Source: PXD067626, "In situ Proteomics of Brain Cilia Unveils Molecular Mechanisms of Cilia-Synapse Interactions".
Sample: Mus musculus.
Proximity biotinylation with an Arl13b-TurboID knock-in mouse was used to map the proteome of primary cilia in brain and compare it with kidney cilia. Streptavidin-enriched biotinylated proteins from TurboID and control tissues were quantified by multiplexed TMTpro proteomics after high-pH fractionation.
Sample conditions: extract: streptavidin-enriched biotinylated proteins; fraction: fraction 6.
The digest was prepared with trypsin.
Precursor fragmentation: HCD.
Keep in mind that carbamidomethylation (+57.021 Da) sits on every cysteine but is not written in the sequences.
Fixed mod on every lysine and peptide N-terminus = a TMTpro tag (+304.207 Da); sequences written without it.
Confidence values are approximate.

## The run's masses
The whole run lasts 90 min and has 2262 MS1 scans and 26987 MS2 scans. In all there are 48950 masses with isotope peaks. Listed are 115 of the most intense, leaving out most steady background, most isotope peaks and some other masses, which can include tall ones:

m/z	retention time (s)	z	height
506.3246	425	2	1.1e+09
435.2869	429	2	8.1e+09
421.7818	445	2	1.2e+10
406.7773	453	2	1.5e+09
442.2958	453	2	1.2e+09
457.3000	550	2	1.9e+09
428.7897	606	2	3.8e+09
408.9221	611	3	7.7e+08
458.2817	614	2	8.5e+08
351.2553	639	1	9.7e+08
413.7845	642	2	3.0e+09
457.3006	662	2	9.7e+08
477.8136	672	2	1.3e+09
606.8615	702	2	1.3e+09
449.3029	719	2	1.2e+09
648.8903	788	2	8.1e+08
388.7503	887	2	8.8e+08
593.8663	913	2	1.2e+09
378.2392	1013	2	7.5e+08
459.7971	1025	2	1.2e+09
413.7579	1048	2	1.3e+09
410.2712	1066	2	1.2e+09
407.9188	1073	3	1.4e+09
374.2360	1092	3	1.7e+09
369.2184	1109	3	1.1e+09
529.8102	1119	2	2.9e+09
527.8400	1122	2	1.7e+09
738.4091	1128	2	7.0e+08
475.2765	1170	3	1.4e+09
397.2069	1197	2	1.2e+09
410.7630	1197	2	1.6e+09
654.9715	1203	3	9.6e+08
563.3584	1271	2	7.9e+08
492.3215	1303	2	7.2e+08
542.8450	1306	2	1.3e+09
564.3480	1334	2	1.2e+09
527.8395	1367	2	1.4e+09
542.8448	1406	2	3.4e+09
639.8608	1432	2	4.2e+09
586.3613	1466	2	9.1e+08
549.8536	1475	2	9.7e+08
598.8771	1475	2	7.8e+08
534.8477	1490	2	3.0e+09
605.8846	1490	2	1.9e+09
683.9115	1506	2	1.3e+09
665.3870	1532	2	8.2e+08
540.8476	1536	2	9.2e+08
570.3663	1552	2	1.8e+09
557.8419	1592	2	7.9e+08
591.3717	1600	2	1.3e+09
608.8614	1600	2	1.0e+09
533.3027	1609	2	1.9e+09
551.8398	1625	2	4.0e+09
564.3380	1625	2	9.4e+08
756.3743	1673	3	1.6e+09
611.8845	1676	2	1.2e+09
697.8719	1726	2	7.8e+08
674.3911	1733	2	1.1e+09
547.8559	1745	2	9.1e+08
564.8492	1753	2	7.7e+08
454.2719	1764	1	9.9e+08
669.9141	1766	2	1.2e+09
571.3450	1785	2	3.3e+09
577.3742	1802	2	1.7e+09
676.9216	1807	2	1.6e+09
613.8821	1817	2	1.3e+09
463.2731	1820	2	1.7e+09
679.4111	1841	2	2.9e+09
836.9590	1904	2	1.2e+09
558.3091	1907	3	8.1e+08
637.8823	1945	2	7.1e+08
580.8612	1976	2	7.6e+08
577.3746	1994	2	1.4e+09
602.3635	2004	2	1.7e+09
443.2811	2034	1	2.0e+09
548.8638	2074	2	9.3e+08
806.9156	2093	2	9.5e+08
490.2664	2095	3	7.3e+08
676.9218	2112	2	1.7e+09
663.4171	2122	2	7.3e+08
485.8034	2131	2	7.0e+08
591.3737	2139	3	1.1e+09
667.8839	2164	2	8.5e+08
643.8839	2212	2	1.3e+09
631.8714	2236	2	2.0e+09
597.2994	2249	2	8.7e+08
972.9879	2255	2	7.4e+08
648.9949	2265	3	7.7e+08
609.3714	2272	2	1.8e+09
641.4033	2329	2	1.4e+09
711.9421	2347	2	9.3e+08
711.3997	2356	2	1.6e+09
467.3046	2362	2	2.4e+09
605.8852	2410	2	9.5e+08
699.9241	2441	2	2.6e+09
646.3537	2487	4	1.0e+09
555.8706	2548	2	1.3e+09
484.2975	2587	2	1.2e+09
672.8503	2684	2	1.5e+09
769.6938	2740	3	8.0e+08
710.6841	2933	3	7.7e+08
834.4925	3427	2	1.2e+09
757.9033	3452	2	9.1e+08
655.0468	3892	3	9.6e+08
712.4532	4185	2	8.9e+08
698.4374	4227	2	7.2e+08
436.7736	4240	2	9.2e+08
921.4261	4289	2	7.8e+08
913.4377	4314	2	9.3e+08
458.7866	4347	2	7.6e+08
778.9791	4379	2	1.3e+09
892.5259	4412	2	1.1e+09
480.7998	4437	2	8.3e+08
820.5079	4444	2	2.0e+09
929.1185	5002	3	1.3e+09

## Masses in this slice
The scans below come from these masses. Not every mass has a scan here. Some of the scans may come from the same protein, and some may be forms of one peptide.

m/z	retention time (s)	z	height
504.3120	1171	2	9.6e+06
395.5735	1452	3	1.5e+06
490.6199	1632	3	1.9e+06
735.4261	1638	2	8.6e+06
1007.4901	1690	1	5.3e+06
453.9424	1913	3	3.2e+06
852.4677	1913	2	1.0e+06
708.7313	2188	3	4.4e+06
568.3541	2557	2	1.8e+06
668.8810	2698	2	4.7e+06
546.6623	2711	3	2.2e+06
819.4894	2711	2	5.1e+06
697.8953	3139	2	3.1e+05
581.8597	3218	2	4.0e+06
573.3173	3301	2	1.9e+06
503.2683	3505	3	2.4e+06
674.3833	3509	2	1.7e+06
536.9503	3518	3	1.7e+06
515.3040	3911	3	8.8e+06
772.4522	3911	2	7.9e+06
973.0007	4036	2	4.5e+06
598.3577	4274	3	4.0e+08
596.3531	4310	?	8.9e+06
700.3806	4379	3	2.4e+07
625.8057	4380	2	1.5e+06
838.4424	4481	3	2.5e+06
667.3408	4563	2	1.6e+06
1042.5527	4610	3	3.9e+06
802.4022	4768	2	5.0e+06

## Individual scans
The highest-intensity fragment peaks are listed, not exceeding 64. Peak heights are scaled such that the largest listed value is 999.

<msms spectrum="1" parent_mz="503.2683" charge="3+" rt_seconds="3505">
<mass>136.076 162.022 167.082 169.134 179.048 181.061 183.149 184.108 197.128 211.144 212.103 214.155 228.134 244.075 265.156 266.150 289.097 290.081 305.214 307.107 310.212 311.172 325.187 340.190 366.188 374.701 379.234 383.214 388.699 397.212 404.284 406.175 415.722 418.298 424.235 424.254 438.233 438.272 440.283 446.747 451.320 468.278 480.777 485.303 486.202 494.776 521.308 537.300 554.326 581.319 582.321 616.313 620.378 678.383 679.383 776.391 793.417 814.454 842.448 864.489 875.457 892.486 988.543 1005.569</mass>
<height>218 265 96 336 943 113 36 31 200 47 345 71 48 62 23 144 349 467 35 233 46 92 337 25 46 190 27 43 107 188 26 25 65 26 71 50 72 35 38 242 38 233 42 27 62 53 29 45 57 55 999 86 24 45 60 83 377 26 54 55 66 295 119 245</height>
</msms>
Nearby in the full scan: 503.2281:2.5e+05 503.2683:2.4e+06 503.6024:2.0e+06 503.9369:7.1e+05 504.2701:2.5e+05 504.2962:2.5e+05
Peptide matches:
1. YNPNVLPVQC (confidence 0.99)
Peaks accounted for: 136.076 = imm. Y, 169.134 = internal PV-CO, 179.048 = y1, 183.149 = internal LP-CO, 184.108 = internal NP-CO, 197.128 = internal PV, 211.144 = internal LP, 212.103 = internal NP, 228.134 = internal VQ, 289.097 = y2-H2O, 290.081 = y2-NH3, 305.214 = tag ion, 307.107 = y2, 310.212 = internal VLP, 311.172 = internal PNV, 325.187 = internal PVQ, 406.175 = y3, 424.254 = internal PNVL, 438.272 = internal LPVQ, 440.283 = a1, 468.278 = b1, 486.202 = y4-NH3, 521.308 = internal PNVLP, 554.326 = a2, 582.321 = b2, 616.313 = y5, 620.378 = internal PNVLPV, 776.391 = b4-NH3, 793.417 = b4, 864.489 = a5, 875.457 = b5-NH3, 892.486 = b5, 988.543 = b6-NH3, 1005.569 = b6

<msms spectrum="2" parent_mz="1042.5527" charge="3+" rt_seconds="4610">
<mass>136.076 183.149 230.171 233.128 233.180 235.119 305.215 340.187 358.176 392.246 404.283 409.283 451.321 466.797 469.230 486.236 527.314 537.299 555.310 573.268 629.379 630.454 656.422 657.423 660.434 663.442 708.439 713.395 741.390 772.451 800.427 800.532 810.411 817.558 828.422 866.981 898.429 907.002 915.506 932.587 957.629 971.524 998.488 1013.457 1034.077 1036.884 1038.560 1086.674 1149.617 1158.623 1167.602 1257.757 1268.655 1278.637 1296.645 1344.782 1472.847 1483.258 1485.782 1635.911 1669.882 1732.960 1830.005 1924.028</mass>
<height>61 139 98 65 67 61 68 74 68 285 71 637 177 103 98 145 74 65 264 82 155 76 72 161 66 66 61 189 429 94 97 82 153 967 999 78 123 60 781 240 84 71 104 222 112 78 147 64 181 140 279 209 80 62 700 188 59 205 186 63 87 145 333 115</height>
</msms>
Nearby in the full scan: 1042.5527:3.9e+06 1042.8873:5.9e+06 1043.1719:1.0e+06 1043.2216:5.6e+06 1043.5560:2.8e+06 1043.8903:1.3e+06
Peptide matches:
1. SYWSPLEEPPYQSPLDDPLRK (confidence 0.99)
Peaks accounted for: 136.076 = imm. Y, 305.215 = tag ion, 340.187 = internal PLE, 358.176 = internal PPY, 392.246 = b1, 409.283 = y4++, 451.321 = y1, 466.797 = y5++, 469.230 = internal PLEE, 486.236 = internal PPYQ, 527.314 = a2, 537.299 = b2-H2O, 555.310 = b2, 573.268 = internal PPYQS, 629.379 = y8++, 713.395 = a3, 741.390 = b3, 800.427 = a4, 800.532 = y4-NH3, 810.411 = b4-H2O, 817.558 = y4, 828.422 = b4, 866.981 = y12++, 907.002 = y13-NH3++, 915.506 = y13++, 932.587 = y5, 971.524 = y14-NH3++, 1036.884 = parent-NH3+++, 1038.560 = b6, 1149.617 = y17++, 1167.602 = b7, 1257.757 = y8, 1268.655 = a8, 1278.637 = b8-H2O, 1296.645 = b8, 1344.782 = y9, 1472.847 = y10, 1635.911 = y11, 1732.960 = y12, 1830.005 = y13

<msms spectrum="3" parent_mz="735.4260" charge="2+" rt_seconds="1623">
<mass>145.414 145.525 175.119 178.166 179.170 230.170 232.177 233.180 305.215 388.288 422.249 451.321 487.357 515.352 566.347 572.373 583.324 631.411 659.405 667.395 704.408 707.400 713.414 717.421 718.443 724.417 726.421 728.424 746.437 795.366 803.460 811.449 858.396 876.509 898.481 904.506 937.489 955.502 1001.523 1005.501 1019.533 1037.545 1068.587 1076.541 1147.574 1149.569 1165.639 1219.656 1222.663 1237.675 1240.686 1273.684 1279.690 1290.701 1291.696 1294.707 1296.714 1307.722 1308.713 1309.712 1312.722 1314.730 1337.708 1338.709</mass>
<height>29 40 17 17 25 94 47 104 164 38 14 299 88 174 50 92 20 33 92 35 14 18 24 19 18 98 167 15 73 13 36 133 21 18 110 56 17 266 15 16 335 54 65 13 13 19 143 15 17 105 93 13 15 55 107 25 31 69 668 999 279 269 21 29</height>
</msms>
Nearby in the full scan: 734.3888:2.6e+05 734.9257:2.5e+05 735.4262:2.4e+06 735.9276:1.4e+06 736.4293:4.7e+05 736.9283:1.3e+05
Peptide matches:
1. PLGSSGTDK (confidence 0.99)
Peaks accounted for: 305.215 = tag ion, 451.321 = y1, 487.357 = a2, 515.352 = b2, 566.347 = y2, 572.373 = b3, 631.411 = a4, 659.405 = b4, 667.395 = y3, 718.443 = a5, 724.417 = y4, 726.421 = parent-H2O++, 728.424 = b5-H2O, 746.437 = b5, 803.460 = b6, 811.449 = y5, 876.509 = a7, 898.481 = y6, 904.506 = b7, 937.489 = y7-H2O, 955.502 = y7, 1001.523 = b8-H2O, 1019.533 = b8, 1068.587 = y8

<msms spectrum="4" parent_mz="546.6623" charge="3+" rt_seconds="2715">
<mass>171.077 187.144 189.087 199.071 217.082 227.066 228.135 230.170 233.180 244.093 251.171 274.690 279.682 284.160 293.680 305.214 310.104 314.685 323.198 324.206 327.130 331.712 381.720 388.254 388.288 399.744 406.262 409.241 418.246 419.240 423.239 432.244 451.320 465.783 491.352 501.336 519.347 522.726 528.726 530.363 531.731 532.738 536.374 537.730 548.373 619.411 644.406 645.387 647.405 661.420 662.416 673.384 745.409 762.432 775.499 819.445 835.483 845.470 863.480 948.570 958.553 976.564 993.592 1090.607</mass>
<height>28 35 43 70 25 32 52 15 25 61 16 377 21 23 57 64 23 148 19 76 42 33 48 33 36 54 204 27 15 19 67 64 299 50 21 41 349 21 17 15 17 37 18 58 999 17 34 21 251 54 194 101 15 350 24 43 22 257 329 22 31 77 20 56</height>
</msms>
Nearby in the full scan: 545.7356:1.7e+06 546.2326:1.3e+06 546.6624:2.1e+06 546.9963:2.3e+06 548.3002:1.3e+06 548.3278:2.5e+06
Peptide matches:
1. TIQDTLNPK (confidence 0.85)
2. TLQDTLNPK (confidence 0.15)
Peaks accounted for (top candidate): 189.087 = internal DT-CO, 199.071 = internal DT-H2O, 217.082 = internal DT, 228.135 = internal LN, 244.093 = internal QD, 274.690 = y2++, 305.214 = tag ion, 323.198 = y3-NH3++, 331.712 = y3++, 388.254 = y4++, 406.262 = b1, 451.320 = y1, 491.352 = a2, 501.336 = b2-H2O, 519.347 = b2, 530.363 = y2-H2O, 548.373 = y2, 619.411 = a3, 644.406 = y3-H2O, 645.387 = y3-NH3, 647.405 = b3, 662.416 = y3, 745.409 = b4-NH3, 762.432 = b4, 775.499 = y4, 835.483 = a5, 845.470 = b5-H2O, 863.480 = b5, 948.570 = a6, 958.553 = b6-H2O, 976.564 = b6, 1090.607 = b7

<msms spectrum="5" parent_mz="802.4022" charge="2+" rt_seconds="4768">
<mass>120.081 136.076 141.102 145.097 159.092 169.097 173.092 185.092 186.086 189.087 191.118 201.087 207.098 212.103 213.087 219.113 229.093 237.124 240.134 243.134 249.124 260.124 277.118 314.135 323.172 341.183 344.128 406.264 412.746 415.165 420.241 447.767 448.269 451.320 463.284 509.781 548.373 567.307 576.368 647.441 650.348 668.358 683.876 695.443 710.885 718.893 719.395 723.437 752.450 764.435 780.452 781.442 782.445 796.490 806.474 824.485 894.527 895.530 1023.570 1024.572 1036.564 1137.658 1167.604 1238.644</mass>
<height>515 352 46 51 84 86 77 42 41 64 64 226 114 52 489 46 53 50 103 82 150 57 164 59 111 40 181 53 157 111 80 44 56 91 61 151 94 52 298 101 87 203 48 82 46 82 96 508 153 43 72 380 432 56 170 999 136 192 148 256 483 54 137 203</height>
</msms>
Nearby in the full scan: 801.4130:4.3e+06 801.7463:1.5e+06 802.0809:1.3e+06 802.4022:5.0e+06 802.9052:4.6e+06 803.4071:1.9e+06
Peptide matches:
1. TGLFTPDMAFEA (confidence 0.99)
Peaks accounted for: 120.081 = imm. F, 201.087 = y2-H2O, 314.135 = internal TPD, 344.128 = internal PDM, 406.264 = b1, 415.165 = internal PDMA, 463.284 = b2, 548.373 = a3, 576.368 = b3, 695.443 = a4, 723.437 = b4, 796.490 = a5, 806.474 = b5-H2O, 824.485 = b5, 1036.564 = b7, 1167.604 = b8, 1238.644 = b9

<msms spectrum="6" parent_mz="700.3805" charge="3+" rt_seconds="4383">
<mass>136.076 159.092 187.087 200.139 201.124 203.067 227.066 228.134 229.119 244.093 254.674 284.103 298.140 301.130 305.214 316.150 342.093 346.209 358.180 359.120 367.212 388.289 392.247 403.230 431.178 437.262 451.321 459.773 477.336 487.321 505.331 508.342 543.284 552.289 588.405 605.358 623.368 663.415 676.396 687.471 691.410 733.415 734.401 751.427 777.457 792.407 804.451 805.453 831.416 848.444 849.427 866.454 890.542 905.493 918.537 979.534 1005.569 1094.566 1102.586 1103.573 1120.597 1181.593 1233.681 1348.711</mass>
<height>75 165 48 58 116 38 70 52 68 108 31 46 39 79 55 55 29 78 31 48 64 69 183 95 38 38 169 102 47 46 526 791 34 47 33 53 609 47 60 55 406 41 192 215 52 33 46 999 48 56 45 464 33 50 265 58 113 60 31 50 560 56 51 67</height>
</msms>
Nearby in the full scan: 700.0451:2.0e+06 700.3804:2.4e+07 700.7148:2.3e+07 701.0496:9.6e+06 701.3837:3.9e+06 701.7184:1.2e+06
Peptide matches:
1. SIWNLSDIDQDGK (confidence 0.99)
Peaks accounted for: 159.092 = imm. W, 200.139 = internal NL-CO, 201.124 = internal LS, 203.067 = internal SD, 228.134 = internal NL, 229.119 = internal DI, 244.093 = internal DQ, 254.674 = y2++, 298.140 = internal LSD-H2O, 301.130 = internal WN, 305.214 = tag ion, 316.150 = internal LSD, 359.120 = internal DQD, 367.212 = y4-H2O++, 392.247 = b1, 431.178 = internal SDID, 451.321 = y1, 477.336 = a2, 487.321 = b2-H2O, 505.331 = b2, 508.342 = y2, 605.358 = y3-H2O, 623.368 = y3, 663.415 = a3, 691.410 = b3, 733.415 = y4-H2O, 734.401 = y4-NH3, 751.427 = y4, 777.457 = a4, 805.453 = b4, 848.444 = y5-H2O, 849.427 = y5-NH3, 866.454 = y5, 890.542 = a5, 918.537 = b5, 979.534 = y6, 1005.569 = b6, 1094.566 = y7, 1102.586 = b7-H2O, 1103.573 = b7-NH3, 1120.597 = b7, 1181.593 = y8, 1233.681 = b8, 1348.711 = b9

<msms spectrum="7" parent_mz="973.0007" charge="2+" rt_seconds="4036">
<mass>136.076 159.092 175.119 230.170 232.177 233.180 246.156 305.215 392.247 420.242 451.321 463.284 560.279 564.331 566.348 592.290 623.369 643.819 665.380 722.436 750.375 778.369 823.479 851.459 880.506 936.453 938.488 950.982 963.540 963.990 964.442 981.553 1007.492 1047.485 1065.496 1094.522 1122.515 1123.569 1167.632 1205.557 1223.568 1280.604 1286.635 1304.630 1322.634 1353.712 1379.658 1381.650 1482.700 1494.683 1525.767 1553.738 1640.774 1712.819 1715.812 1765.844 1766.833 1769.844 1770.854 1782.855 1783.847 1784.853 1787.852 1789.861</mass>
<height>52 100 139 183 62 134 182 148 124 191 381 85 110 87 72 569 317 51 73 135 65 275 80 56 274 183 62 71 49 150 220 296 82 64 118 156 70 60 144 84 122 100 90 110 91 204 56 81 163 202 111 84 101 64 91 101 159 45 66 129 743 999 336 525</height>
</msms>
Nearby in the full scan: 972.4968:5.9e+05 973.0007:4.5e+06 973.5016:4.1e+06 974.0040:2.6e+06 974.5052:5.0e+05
Peptide matches:
1. DGDWWTGTVGDK (confidence 0.99)
Peaks accounted for: 159.092 = imm. W, 305.215 = tag ion, 392.247 = a1, 420.242 = b1, 451.321 = y1, 566.348 = y2, 592.290 = b3, 623.369 = y3, 722.436 = y4, 750.375 = a4, 778.369 = b4, 823.479 = y5, 880.506 = y6, 936.453 = a5, 963.540 = y7-H2O, 963.990 = parent-H2O++, 964.442 = b5, 981.553 = y7, 1047.485 = b6-H2O, 1065.496 = b6, 1094.522 = a7, 1122.515 = b7, 1167.632 = y8, 1205.557 = b8-H2O, 1223.568 = b8, 1304.630 = b9-H2O, 1322.634 = b9, 1353.712 = y9, 1379.658 = b10, 1494.683 = b11, 1525.767 = y11

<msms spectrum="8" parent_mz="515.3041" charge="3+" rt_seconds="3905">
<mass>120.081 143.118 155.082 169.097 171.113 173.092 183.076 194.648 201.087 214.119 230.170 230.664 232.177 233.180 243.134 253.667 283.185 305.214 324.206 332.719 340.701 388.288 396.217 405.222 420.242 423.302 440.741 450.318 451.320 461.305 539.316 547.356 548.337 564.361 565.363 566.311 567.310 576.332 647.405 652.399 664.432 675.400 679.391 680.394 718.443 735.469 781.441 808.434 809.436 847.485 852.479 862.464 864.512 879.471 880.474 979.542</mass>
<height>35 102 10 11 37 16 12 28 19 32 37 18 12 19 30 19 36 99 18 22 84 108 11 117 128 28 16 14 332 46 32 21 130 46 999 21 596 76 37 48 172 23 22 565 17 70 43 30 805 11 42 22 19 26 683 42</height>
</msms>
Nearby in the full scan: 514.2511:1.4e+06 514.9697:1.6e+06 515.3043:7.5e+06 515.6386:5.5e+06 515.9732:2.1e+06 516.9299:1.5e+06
Peptide matches:
1. DFLEAVNK (confidence 0.99)
Peaks accounted for: 120.081 = imm. F, 143.118 = internal AV-CO, 171.113 = internal AV, 173.092 = internal EA-CO, 183.076 = internal EA-H2O, 201.087 = internal EA, 214.119 = internal VN, 243.134 = internal LE, 283.185 = y2++, 305.214 = tag ion, 324.206 = y3-NH3++, 332.719 = y3++, 420.242 = b1, 451.320 = y1, 539.316 = a2, 547.356 = y2-H2O, 548.337 = y2-NH3, 565.363 = y2, 567.310 = b2, 647.405 = y3-NH3, 652.399 = a3, 664.432 = y3, 680.394 = b3, 718.443 = y4-NH3, 735.469 = y4, 781.441 = a4, 809.436 = b4, 847.485 = y5-NH3, 852.479 = a5, 862.464 = b5-H2O, 864.512 = y5, 880.474 = b5, 979.542 = b6

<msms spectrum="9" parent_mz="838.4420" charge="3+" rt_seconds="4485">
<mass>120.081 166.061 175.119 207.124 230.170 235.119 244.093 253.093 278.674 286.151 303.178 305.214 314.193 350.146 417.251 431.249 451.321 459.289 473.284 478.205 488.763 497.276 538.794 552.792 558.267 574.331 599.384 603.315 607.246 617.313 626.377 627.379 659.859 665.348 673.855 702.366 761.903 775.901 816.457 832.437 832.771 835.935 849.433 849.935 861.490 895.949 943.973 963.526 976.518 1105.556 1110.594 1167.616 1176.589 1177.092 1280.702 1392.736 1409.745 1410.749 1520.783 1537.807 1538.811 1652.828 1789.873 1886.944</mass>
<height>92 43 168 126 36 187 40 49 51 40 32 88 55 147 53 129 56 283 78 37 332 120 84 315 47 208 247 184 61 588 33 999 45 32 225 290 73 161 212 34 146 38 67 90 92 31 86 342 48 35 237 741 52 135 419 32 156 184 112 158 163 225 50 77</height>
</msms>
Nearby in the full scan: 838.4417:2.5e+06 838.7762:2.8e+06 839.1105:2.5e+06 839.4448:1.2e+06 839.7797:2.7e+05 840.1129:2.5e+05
Peptide matches:
1. PGPAPHDQELGFFLETGLQR (confidence 0.99)
Peaks accounted for: 120.081 = imm. F, 175.119 = y1, 207.124 = internal PH-CO, 235.119 = internal PH, 244.093 = internal DQ, 253.093 = internal HD, 286.151 = y2-NH3, 303.178 = y2, 305.214 = tag ion, 350.146 = internal PHD, 431.249 = b6++, 459.289 = b2, 473.284 = y4, 478.205 = internal PHDQ, 488.763 = b7++, 552.792 = b8++, 574.331 = y5, 599.384 = a4, 607.246 = internal PHDQE, 617.313 = b9++, 627.379 = b4, 665.348 = b10-NH3++, 673.855 = b10++, 702.366 = b11++, 775.901 = b12++, 816.457 = y7, 832.437 = parent-H2O+++, 832.771 = parent-NH3+++, 849.433 = b13++, 849.935 = b13++ 13C, 861.490 = b6, 943.973 = y16++, 963.526 = y8, 976.518 = b7, 1110.594 = y9, 1167.616 = y10, 1280.702 = y11, 1409.745 = y12, 1410.749 = y12 13C, 1520.783 = y13-NH3, 1537.807 = y13, 1538.811 = y13 13C, 1652.828 = y14, 1789.873 = y15, 1886.944 = y16

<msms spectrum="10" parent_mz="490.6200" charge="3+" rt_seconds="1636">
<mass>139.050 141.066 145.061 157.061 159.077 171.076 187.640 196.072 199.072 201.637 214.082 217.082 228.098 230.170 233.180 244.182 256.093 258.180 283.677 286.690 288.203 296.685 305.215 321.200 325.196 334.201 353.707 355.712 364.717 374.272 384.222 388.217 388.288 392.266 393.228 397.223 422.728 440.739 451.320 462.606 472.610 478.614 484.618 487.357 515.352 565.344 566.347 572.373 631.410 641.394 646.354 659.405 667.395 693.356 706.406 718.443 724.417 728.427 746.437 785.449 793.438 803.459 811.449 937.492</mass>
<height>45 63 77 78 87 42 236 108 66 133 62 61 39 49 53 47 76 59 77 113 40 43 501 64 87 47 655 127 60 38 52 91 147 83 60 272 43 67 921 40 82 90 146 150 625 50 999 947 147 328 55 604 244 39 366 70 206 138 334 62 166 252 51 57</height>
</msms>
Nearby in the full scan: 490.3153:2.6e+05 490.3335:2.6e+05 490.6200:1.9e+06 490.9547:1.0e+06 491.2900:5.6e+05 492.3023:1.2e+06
Same neutral mass as scan 3, at another charge and at about the same time. Recurring here: scan 3's b4, b5, b6, y1, y2, y3, y4 and y5.
Peptide matches:
1. PLGSSGTDK (confidence 0.99)
Peaks accounted for: 141.066 = internal GT-H2O, 145.061 = internal GS, 159.077 = internal GT, 199.072 = internal TD-H2O, 217.082 = internal TD, 283.677 = y2++, 305.215 = tag ion, 325.196 = y3-H2O++, 334.201 = y3++, 353.707 = y4-H2O++, 374.272 = a1, 397.223 = y5-H2O++, 440.739 = y6-H2O++, 451.320 = y1, 484.618 = parent-H2O+++, 487.357 = a2, 515.352 = b2, 566.347 = y2, 572.373 = b3, 631.410 = a4, 641.394 = b4-H2O, 659.405 = b4, 667.395 = y3, 706.406 = y4-H2O, 718.443 = a5, 724.417 = y4, 728.427 = b5-H2O, 746.437 = b5, 785.449 = b6-H2O, 793.438 = y5-H2O, 803.459 = b6, 811.449 = y5, 937.492 = y7-H2O

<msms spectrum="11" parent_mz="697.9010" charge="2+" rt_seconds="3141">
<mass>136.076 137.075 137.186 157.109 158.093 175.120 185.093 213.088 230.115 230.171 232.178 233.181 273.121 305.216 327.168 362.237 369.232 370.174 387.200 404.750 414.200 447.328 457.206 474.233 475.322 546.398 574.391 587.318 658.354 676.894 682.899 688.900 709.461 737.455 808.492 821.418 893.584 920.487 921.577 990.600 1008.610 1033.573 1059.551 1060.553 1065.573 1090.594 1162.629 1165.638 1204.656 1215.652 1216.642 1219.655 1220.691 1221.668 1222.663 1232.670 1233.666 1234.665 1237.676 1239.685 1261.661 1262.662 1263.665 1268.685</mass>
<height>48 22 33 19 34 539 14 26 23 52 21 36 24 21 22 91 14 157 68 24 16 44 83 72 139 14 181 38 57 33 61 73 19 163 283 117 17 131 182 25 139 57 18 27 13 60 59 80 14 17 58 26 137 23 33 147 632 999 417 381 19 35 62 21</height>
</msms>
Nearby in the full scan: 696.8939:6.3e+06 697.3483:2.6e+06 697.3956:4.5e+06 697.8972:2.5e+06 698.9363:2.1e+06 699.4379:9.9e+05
Peptide matches:
1. GIVYAISPDR (confidence 0.99)
Peaks accounted for: 136.076 = imm. Y, 157.109 = y1-H2O, 158.093 = y1-NH3, 175.120 = y1, 185.093 = internal SP, 213.088 = internal PD, 273.121 = y2-NH3, 305.216 = tag ion, 362.237 = b1, 370.174 = y3-NH3, 387.200 = y3, 447.328 = a2, 457.206 = y4-NH3, 474.233 = y4, 475.322 = b2, 546.398 = a3, 574.391 = b3, 587.318 = y5, 658.354 = y6, 688.900 = parent-H2O++, 709.461 = a4, 737.455 = b4, 808.492 = b5, 821.418 = y7, 893.584 = a6, 920.487 = y8, 921.577 = b6, 990.600 = b7-H2O, 1008.610 = b7, 1033.573 = y9, 1220.691 = b9

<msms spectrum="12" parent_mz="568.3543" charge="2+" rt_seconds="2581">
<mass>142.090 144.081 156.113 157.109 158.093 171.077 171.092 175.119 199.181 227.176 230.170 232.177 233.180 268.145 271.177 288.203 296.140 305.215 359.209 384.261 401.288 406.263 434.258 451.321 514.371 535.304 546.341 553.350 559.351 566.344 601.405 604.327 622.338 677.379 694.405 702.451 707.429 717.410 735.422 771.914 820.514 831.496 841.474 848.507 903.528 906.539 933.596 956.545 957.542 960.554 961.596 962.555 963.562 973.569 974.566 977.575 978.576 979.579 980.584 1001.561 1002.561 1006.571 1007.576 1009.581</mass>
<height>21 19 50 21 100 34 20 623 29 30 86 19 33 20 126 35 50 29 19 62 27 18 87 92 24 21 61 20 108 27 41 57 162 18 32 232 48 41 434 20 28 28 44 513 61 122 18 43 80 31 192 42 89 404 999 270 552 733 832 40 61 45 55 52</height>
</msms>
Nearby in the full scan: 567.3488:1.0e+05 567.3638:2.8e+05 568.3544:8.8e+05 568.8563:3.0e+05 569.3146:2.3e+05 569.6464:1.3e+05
Peptide matches:
1. ETSLLLR (confidence 0.99)
Peaks accounted for: 157.109 = y1-H2O, 158.093 = y1-NH3, 175.119 = y1, 271.177 = y2-NH3, 288.203 = y2, 305.215 = tag ion, 384.261 = y3-NH3, 401.288 = y3, 406.263 = a1, 434.258 = b1, 514.371 = y4, 535.304 = b2, 559.351 = parent-H2O++, 601.405 = y5, 604.327 = b3-H2O, 622.338 = b3, 702.451 = y6, 707.429 = a4, 717.410 = b4-H2O, 735.422 = b4, 820.514 = a5, 848.507 = b5, 933.596 = a6, 961.596 = b6

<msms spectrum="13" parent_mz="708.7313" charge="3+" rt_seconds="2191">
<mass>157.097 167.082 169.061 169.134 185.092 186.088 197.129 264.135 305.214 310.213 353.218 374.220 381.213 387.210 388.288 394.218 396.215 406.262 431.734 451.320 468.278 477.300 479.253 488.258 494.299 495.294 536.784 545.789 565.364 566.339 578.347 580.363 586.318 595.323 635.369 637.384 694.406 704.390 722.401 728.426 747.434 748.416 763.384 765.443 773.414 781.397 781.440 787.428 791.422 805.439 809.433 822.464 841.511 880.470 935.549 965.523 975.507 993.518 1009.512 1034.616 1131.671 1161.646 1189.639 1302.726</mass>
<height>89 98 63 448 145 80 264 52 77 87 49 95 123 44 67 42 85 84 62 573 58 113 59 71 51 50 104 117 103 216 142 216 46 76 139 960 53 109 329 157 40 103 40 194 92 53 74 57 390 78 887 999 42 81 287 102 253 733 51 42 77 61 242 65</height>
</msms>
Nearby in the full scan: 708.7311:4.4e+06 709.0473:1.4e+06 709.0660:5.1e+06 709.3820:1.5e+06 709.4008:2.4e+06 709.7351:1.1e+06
Peptide matches:
1. TATGSSPSPVLGQGEK (confidence 0.99)
Peaks accounted for: 157.097 = internal SP-CO, 167.082 = internal SP-H2O, 169.134 = internal PV-CO, 185.092 = internal SP, 186.088 = internal GQ, 197.129 = internal PV, 305.214 = tag ion, 310.213 = internal PVL, 374.220 = y4-H2O++, 381.213 = internal PSPV, 406.262 = b1, 451.320 = y1, 468.278 = y6++, 477.300 = b2, 494.299 = internal PSPVL, 495.294 = internal PVLGQ, 566.339 = y8++, 578.347 = b3, 580.363 = y2, 635.369 = b4, 637.384 = y3, 694.406 = a5, 704.390 = b5-H2O, 722.401 = b5, 747.434 = y4-H2O, 748.416 = y4-NH3, 765.443 = y4, 781.440 = a6, 791.422 = b6-H2O, 805.439 = y5-NH3, 809.433 = b6, 822.464 = y5, 935.549 = y6, 965.523 = a8, 975.507 = b8-H2O, 993.518 = b8, 1034.616 = y7, 1131.671 = y8, 1161.646 = a10, 1189.639 = b10, 1302.726 = b11

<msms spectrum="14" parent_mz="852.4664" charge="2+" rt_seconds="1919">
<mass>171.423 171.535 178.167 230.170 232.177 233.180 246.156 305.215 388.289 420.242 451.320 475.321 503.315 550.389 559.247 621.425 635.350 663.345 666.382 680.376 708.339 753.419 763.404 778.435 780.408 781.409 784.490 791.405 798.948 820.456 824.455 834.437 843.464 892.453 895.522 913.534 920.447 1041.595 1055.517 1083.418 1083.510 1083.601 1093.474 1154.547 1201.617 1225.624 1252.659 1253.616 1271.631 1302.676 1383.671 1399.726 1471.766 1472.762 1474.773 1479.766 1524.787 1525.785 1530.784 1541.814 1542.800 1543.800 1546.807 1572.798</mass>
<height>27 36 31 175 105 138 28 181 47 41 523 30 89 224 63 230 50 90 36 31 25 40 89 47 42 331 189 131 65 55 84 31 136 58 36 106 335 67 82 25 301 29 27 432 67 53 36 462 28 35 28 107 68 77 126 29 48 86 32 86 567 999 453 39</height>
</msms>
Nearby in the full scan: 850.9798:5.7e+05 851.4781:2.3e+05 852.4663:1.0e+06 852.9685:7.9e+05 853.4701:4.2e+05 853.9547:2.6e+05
Peptide matches:
1. PTCQEYAVK (confidence 0.99)
Peaks accounted for: 305.215 = tag ion, 451.320 = y1, 475.321 = a2, 503.315 = b2, 550.389 = y2, 621.425 = y3, 635.350 = a3, 663.345 = b3, 784.490 = y4, 791.405 = b4, 843.464 = parent-H2O++, 892.453 = a5, 895.522 = y5-H2O, 913.534 = y5, 920.447 = b5, 1041.595 = y6, 1055.517 = a6, 1083.510 = b6, 1154.547 = b7, 1201.617 = y7, 1225.624 = a8, 1253.616 = b8, 1302.676 = y8

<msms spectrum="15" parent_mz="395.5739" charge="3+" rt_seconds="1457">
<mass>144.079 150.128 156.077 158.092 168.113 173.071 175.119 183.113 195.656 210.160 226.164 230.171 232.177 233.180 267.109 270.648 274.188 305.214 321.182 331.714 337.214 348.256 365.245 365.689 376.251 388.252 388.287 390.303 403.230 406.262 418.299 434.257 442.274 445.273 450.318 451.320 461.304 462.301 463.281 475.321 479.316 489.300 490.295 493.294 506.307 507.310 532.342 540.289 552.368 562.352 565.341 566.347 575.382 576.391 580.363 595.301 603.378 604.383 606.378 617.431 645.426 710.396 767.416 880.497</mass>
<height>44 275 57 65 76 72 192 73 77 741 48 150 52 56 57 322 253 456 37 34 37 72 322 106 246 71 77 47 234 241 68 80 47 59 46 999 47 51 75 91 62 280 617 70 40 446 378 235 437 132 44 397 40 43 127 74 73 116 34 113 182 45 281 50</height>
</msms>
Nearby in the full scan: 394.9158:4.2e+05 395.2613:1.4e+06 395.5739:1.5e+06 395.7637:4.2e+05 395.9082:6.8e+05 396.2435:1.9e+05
Peptide matches:
1. IGGLHEVR (confidence 0.99)
Peaks accounted for: 158.092 = y1-NH3, 175.119 = y1, 270.648 = y4++, 274.188 = y2, 305.214 = tag ion, 390.303 = a1, 403.230 = y3, 418.299 = b1, 475.321 = b2, 532.342 = b3, 540.289 = y4, 617.431 = a4, 645.426 = b4, 710.396 = y6, 767.416 = y7

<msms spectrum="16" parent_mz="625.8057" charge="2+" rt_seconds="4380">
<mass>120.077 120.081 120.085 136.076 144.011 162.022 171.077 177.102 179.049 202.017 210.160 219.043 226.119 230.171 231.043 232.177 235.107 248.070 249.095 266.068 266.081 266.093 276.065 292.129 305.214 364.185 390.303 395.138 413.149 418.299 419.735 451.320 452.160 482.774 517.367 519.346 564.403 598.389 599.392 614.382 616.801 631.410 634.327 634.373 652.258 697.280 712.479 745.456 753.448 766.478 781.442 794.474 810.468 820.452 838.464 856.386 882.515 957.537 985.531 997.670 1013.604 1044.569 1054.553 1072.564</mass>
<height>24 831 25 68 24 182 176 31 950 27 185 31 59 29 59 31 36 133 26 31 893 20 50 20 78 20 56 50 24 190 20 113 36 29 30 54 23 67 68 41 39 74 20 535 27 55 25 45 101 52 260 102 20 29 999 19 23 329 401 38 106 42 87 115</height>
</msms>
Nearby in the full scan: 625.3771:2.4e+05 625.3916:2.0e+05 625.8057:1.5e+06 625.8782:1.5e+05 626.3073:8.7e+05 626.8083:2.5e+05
Peptide matches:
1. LTDFGFSC (confidence 0.99)
Peaks accounted for: 120.081 = imm. F, 179.049 = y1, 235.107 = internal FS, 248.070 = y2-H2O, 266.081 = y2, 292.129 = internal GFS, 305.214 = tag ion, 390.303 = a1, 395.138 = y3-H2O, 413.149 = y3, 418.299 = b1, 452.160 = y4-H2O, 519.346 = b2, 616.801 = parent-H2O++, 634.373 = b3, 753.448 = a4, 781.442 = b4, 810.468 = a5, 820.452 = b5-H2O, 838.464 = b5, 957.537 = a6, 985.531 = b6, 1044.569 = a7, 1054.553 = b7-H2O, 1072.564 = b7

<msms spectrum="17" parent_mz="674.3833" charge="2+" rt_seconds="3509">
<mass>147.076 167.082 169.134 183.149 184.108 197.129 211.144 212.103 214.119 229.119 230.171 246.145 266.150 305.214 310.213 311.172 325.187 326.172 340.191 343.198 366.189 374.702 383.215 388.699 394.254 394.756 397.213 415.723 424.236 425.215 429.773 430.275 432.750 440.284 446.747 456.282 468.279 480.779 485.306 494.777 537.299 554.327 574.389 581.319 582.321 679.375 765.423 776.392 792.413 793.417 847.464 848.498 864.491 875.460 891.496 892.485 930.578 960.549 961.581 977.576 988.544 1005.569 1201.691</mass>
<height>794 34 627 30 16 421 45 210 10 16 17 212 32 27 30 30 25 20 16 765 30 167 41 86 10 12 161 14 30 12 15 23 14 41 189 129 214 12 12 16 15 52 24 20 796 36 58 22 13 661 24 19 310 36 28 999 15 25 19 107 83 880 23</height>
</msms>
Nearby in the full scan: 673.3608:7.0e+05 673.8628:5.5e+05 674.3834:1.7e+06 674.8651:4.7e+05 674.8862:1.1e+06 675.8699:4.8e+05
Relative to scan 1, this peptide measures about 160.03 Da lighter. Recurring here: that scan's b1, b2, b4, b5 and b6. Shifted by that mass: scan 1's y2 to 147.076 (y1 here), y3 to 246.145 (y2 here), y5 to 456.282 (y4 here).
Peptide matches:
1. YNPNVLPVQ (confidence 0.99)
Peaks accounted for: 147.076 = y1, 169.134 = internal PV-CO, 183.149 = internal LP-CO, 184.108 = internal NP-CO, 197.129 = internal PV, 211.144 = internal LP, 212.103 = internal NP, 214.119 = internal NV, 229.119 = y2-NH3, 246.145 = y2, 305.214 = tag ion, 310.213 = internal VLP, 311.172 = internal PNV, 325.187 = y3-H2O, 326.172 = y3-NH3, 343.198 = y3, 425.215 = internal NPNV, 440.284 = a1, 456.282 = y4, 468.279 = b1, 554.327 = a2, 582.321 = b2, 679.375 = b3, 765.423 = a4, 776.392 = b4-NH3, 793.417 = b4, 864.491 = a5, 875.460 = b5-NH3, 892.485 = b5, 977.576 = a6, 988.544 = b6-NH3, 1005.569 = b6, 1201.691 = b8

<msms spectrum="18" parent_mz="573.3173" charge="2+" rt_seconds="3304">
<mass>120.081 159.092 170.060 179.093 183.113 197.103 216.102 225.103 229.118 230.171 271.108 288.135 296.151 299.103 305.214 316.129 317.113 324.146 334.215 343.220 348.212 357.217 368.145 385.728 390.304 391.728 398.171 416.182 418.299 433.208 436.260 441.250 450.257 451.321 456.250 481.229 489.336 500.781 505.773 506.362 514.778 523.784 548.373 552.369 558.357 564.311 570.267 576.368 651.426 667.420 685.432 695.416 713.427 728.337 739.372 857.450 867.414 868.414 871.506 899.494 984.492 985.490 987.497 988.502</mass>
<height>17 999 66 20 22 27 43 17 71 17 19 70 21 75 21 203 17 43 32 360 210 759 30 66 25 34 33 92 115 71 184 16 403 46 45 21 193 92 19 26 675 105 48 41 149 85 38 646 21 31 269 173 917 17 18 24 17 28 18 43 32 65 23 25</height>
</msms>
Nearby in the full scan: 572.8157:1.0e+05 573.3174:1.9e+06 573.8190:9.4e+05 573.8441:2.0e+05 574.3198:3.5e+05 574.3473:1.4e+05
Peptide matches:
1. LASHWEV (confidence 0.99)
Peaks accounted for: 159.092 = imm. W, 229.118 = y2-H2O, 288.135 = internal WE-CO, 296.151 = internal HW-CO, 305.214 = tag ion, 316.129 = internal WE, 324.146 = internal HW, 348.212 = b4-H2O++, 357.217 = b4++, 390.304 = a1, 418.299 = b1, 433.208 = y3, 441.250 = b5-H2O++, 450.257 = b5++, 489.336 = b2, 505.773 = b6-H2O++, 514.778 = b6++, 548.373 = a3, 558.357 = b3-H2O, 564.311 = parent-H2O++, 570.267 = y4, 576.368 = b3, 685.432 = a4, 695.416 = b4-H2O, 713.427 = b4, 728.337 = y6

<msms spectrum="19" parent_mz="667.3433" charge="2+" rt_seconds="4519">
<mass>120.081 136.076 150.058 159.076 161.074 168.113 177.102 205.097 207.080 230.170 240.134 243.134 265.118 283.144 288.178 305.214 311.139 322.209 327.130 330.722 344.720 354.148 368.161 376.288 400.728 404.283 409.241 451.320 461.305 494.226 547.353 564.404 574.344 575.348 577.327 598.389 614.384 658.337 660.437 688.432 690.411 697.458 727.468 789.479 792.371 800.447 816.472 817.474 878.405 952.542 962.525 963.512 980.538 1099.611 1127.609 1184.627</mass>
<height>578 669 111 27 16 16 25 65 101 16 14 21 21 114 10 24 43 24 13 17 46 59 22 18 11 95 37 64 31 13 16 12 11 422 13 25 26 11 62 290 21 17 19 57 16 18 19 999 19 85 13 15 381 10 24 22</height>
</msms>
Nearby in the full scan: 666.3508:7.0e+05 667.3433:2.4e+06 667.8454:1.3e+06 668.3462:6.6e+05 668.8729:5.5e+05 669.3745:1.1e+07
Peptide matches:
1. VGNIEYFGM (confidence 0.99)
Peaks accounted for: 120.081 = imm. F, 136.076 = imm. Y, 150.058 = y1, 177.102 = internal FG-CO, 205.097 = internal FG, 207.080 = y2, 243.134 = internal IE, 283.144 = internal YF-CO, 305.214 = tag ion, 311.139 = internal YF, 354.148 = y3, 368.161 = internal YFG, 376.288 = a1, 404.283 = b1, 461.305 = b2, 547.353 = a3, 575.348 = b3, 658.337 = parent-H2O++, 660.437 = a4, 688.432 = b4, 789.479 = a5, 800.447 = b5-NH3, 817.474 = b5, 952.542 = a6, 962.525 = b6-H2O, 963.512 = b6-NH3, 980.538 = b6, 1099.611 = a7, 1127.609 = b7, 1184.627 = b8

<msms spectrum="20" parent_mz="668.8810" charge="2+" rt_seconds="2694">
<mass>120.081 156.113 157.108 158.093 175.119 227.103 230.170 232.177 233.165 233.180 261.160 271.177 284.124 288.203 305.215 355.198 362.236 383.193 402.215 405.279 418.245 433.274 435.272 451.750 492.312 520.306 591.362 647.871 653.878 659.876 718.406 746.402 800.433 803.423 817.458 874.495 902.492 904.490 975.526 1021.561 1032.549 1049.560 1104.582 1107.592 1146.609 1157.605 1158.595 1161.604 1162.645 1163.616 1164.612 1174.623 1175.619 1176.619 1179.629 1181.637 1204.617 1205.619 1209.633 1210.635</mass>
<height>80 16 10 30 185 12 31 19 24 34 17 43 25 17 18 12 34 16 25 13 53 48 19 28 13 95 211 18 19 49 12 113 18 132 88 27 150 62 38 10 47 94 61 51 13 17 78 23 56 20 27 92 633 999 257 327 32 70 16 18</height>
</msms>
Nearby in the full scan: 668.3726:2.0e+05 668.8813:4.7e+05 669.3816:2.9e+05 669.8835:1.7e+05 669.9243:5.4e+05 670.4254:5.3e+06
Peptide matches:
1. GASPEGVFLR (confidence 0.99)
Peaks accounted for: 120.081 = imm. F, 157.108 = y1-H2O, 158.093 = y1-NH3, 175.119 = y1, 271.177 = y2-NH3, 284.124 = internal PEG, 288.203 = y2, 305.215 = tag ion, 362.236 = b1, 383.193 = internal PEGV, 405.279 = a2, 418.245 = y3-NH3, 433.274 = b2, 435.272 = y3, 492.312 = a3, 520.306 = b3, 591.362 = y5, 659.876 = parent-H2O++, 718.406 = a5, 746.402 = b5, 800.433 = y7-NH3, 803.423 = b6, 817.458 = y7, 874.495 = a7, 902.492 = b7, 904.490 = y8, 975.526 = y9, 1021.561 = a8, 1049.560 = b8, 1162.645 = b9

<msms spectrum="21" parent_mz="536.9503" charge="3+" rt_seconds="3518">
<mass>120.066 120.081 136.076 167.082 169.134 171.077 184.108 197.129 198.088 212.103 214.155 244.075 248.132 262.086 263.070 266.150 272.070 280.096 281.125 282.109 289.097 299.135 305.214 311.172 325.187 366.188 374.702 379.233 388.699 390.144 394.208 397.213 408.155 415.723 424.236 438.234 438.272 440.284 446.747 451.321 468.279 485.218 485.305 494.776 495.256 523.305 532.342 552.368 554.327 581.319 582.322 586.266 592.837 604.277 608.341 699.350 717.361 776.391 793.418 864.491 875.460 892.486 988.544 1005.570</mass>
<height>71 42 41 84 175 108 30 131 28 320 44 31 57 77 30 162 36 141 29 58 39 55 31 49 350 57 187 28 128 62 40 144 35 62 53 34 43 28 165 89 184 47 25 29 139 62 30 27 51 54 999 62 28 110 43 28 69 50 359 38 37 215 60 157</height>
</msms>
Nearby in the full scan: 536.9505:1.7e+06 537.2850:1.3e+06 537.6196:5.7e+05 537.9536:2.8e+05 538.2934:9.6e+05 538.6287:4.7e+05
Against scan 1, the neutral mass is about 101.05 Da heavier. Shared peaks include scan 1's b1, b2, b4, b5 and b6. Moved by the same mass: scan 1's y1 to 280.096 (y2 here), y2 to 408.155 (y3 here), y5 to 717.361 (y6 here).
Peptide matches:
1. YNPNVLPVQCT (confidence 0.99)
Peaks accounted for: 120.066 = y1, 136.076 = imm. Y, 169.134 = internal PV-CO, 184.108 = internal NP-CO, 197.129 = internal PV, 212.103 = internal NP, 262.086 = y2-H2O, 280.096 = y2, 289.097 = internal QC, 305.214 = tag ion, 311.172 = internal PNV, 325.187 = internal PVQ, 390.144 = y3-H2O, 408.155 = y3, 438.272 = internal LPVQ, 440.284 = a1, 468.279 = b1, 485.218 = internal PVQC, 554.327 = a2, 582.322 = b2, 586.266 = y5-H2O, 604.277 = y5, 699.350 = y6-H2O, 717.361 = y6, 776.391 = b4-NH3, 793.418 = b4, 864.491 = a5, 875.460 = b5-NH3, 892.486 = b5, 988.544 = b6-NH3, 1005.570 = b6

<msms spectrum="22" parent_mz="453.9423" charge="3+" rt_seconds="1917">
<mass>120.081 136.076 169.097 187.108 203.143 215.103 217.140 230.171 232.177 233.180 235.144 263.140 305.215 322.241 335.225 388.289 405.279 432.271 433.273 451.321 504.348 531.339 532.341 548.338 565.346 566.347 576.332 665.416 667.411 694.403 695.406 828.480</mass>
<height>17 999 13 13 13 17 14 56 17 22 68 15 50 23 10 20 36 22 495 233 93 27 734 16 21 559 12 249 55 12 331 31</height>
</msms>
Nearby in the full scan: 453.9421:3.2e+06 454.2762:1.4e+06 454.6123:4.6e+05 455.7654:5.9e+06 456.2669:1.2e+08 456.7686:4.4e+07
Peptide matches:
1. AGVYPDK via the M+2 peak (confidence 0.90)
Peaks accounted for: 136.076 = imm. Y, 235.144 = internal VY-CO, 263.140 = internal VY, 305.215 = tag ion, 405.279 = a2, 433.273 = b2, 451.321 = y1, 504.348 = a3, 532.341 = b3, 548.338 = y2-H2O, 566.347 = y2, 667.411 = a4, 695.406 = b4

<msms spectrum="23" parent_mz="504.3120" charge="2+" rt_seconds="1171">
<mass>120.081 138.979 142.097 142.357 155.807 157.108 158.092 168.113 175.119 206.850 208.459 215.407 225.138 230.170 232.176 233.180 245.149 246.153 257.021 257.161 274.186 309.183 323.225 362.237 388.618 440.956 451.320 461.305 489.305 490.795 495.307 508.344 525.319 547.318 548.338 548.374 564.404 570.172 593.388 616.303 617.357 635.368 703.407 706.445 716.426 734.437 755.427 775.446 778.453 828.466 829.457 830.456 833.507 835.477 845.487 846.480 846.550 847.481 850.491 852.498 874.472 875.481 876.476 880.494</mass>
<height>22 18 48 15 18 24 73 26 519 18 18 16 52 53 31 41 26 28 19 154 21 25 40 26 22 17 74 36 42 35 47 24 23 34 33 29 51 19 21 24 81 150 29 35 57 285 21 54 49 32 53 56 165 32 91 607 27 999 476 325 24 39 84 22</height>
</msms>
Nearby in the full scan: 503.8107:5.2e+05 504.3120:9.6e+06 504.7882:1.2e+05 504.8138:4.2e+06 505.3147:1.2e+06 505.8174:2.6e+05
Peptide matches:
1. GVSSVVR (confidence 0.98)
Peaks accounted for: 157.108 = y1-H2O, 158.092 = y1-NH3, 175.119 = y1, 257.161 = y2-NH3, 274.186 = y2, 362.237 = b1, 461.305 = b2, 495.307 = parent-H2O++, 547.318 = y5, 548.338 = b3, 617.357 = b4-H2O, 635.368 = b4, 706.445 = a5, 716.426 = b5-H2O, 734.437 = b5, 833.507 = b6

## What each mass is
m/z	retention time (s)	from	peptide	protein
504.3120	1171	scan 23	GVSSVVR	Phkg1 (or a close relative)
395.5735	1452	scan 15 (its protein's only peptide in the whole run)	IGGLHEVR	Pex1 (rests on one peptide)
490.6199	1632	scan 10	PLGSSGTDK	Itsn1
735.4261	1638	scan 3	PLGSSGTDK	Itsn1
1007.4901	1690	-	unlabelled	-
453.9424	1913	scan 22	AGVYPDK via the M+2 peak	Dnm3
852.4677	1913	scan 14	PTCQEYAVK	Phkg1
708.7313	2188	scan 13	TATGSSPSPVLGQGEK	Itsn1
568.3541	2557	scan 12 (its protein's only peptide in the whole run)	ETSLLLR	Raph1 (rests on one peptide)
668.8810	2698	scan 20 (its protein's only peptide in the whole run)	GASPEGVFLR	Gbf1 (rests on one peptide)
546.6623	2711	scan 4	TIQDTLNPK	Itsn1 (or a close relative)
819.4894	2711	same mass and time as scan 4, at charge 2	TIQDTLNPK	Itsn1 (or a close relative)
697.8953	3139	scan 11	GIVYAISPDR	Dclk1
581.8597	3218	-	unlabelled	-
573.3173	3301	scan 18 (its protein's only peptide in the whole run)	LASHWEV	Pisd (rests on one peptide)
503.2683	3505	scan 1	YNPNVLPVQC	Atp1b1
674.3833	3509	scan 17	YNPNVLPVQ	Atp1b1
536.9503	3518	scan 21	YNPNVLPVQCT	Atp1b1
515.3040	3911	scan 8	DFLEAVNK	Psmc2
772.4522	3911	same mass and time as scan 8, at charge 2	DFLEAVNK	Psmc2
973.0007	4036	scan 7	DGDWWTGTVGDK	Itsn1
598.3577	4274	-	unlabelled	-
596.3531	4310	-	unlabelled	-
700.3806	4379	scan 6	SIWNLSDIDQDGK	Itsn1
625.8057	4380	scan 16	LTDFGFSC	Phkg1
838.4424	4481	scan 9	PGPAPHDQELGFFLETGLQR	Ttc7b
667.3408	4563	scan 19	VGNIEYFGM	Atp1b1
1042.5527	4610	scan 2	SYWSPLEEPPYQSPLDDPLRK	Ttc7b
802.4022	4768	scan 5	TGLFTPDMAFEA	Dnm3

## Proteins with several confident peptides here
- Scans 1, 17, 19 and 21: 4 peptides of Sodium/potassium-transporting ATPase subunit beta-1 (Atp1b1, P14094). These scans cover residues 205-215 and 225-233 of its 304 residues.
- Scans 2 and 9: 2 peptides of Tetratricopeptide repeat protein 7B (Ttc7b, E9Q6P5). These scans cover residues 205-224 and 277-297 of its 843 residues.
- Scans 3, 4, 6, 7, 10 and 13: 5 peptides of Intersectin-1 (Itsn1, Q9Z0R4). These scans cover residues 261-273, 890-905, 1028-1039, 1488-1496 and 1627-1635 of its 1714 residues. 1 of the peptides could also come from a close relative.
- Scans 5 and 22: 2 peptides of Dynamin-3 (Dnm3, Q8BZ98). These scans cover residues 400-411 and 619-625 of its 863 residues.
- Scans 14, 16 and 23: 3 peptides of Phosphorylase b kinase gamma catalytic chain, skeletal muscle/heart isoform (Phkg1, P07934). These scans cover residues 29-35, 41-49 and 166-173 of its 388 residues. 1 of the peptides could also come from a close relative.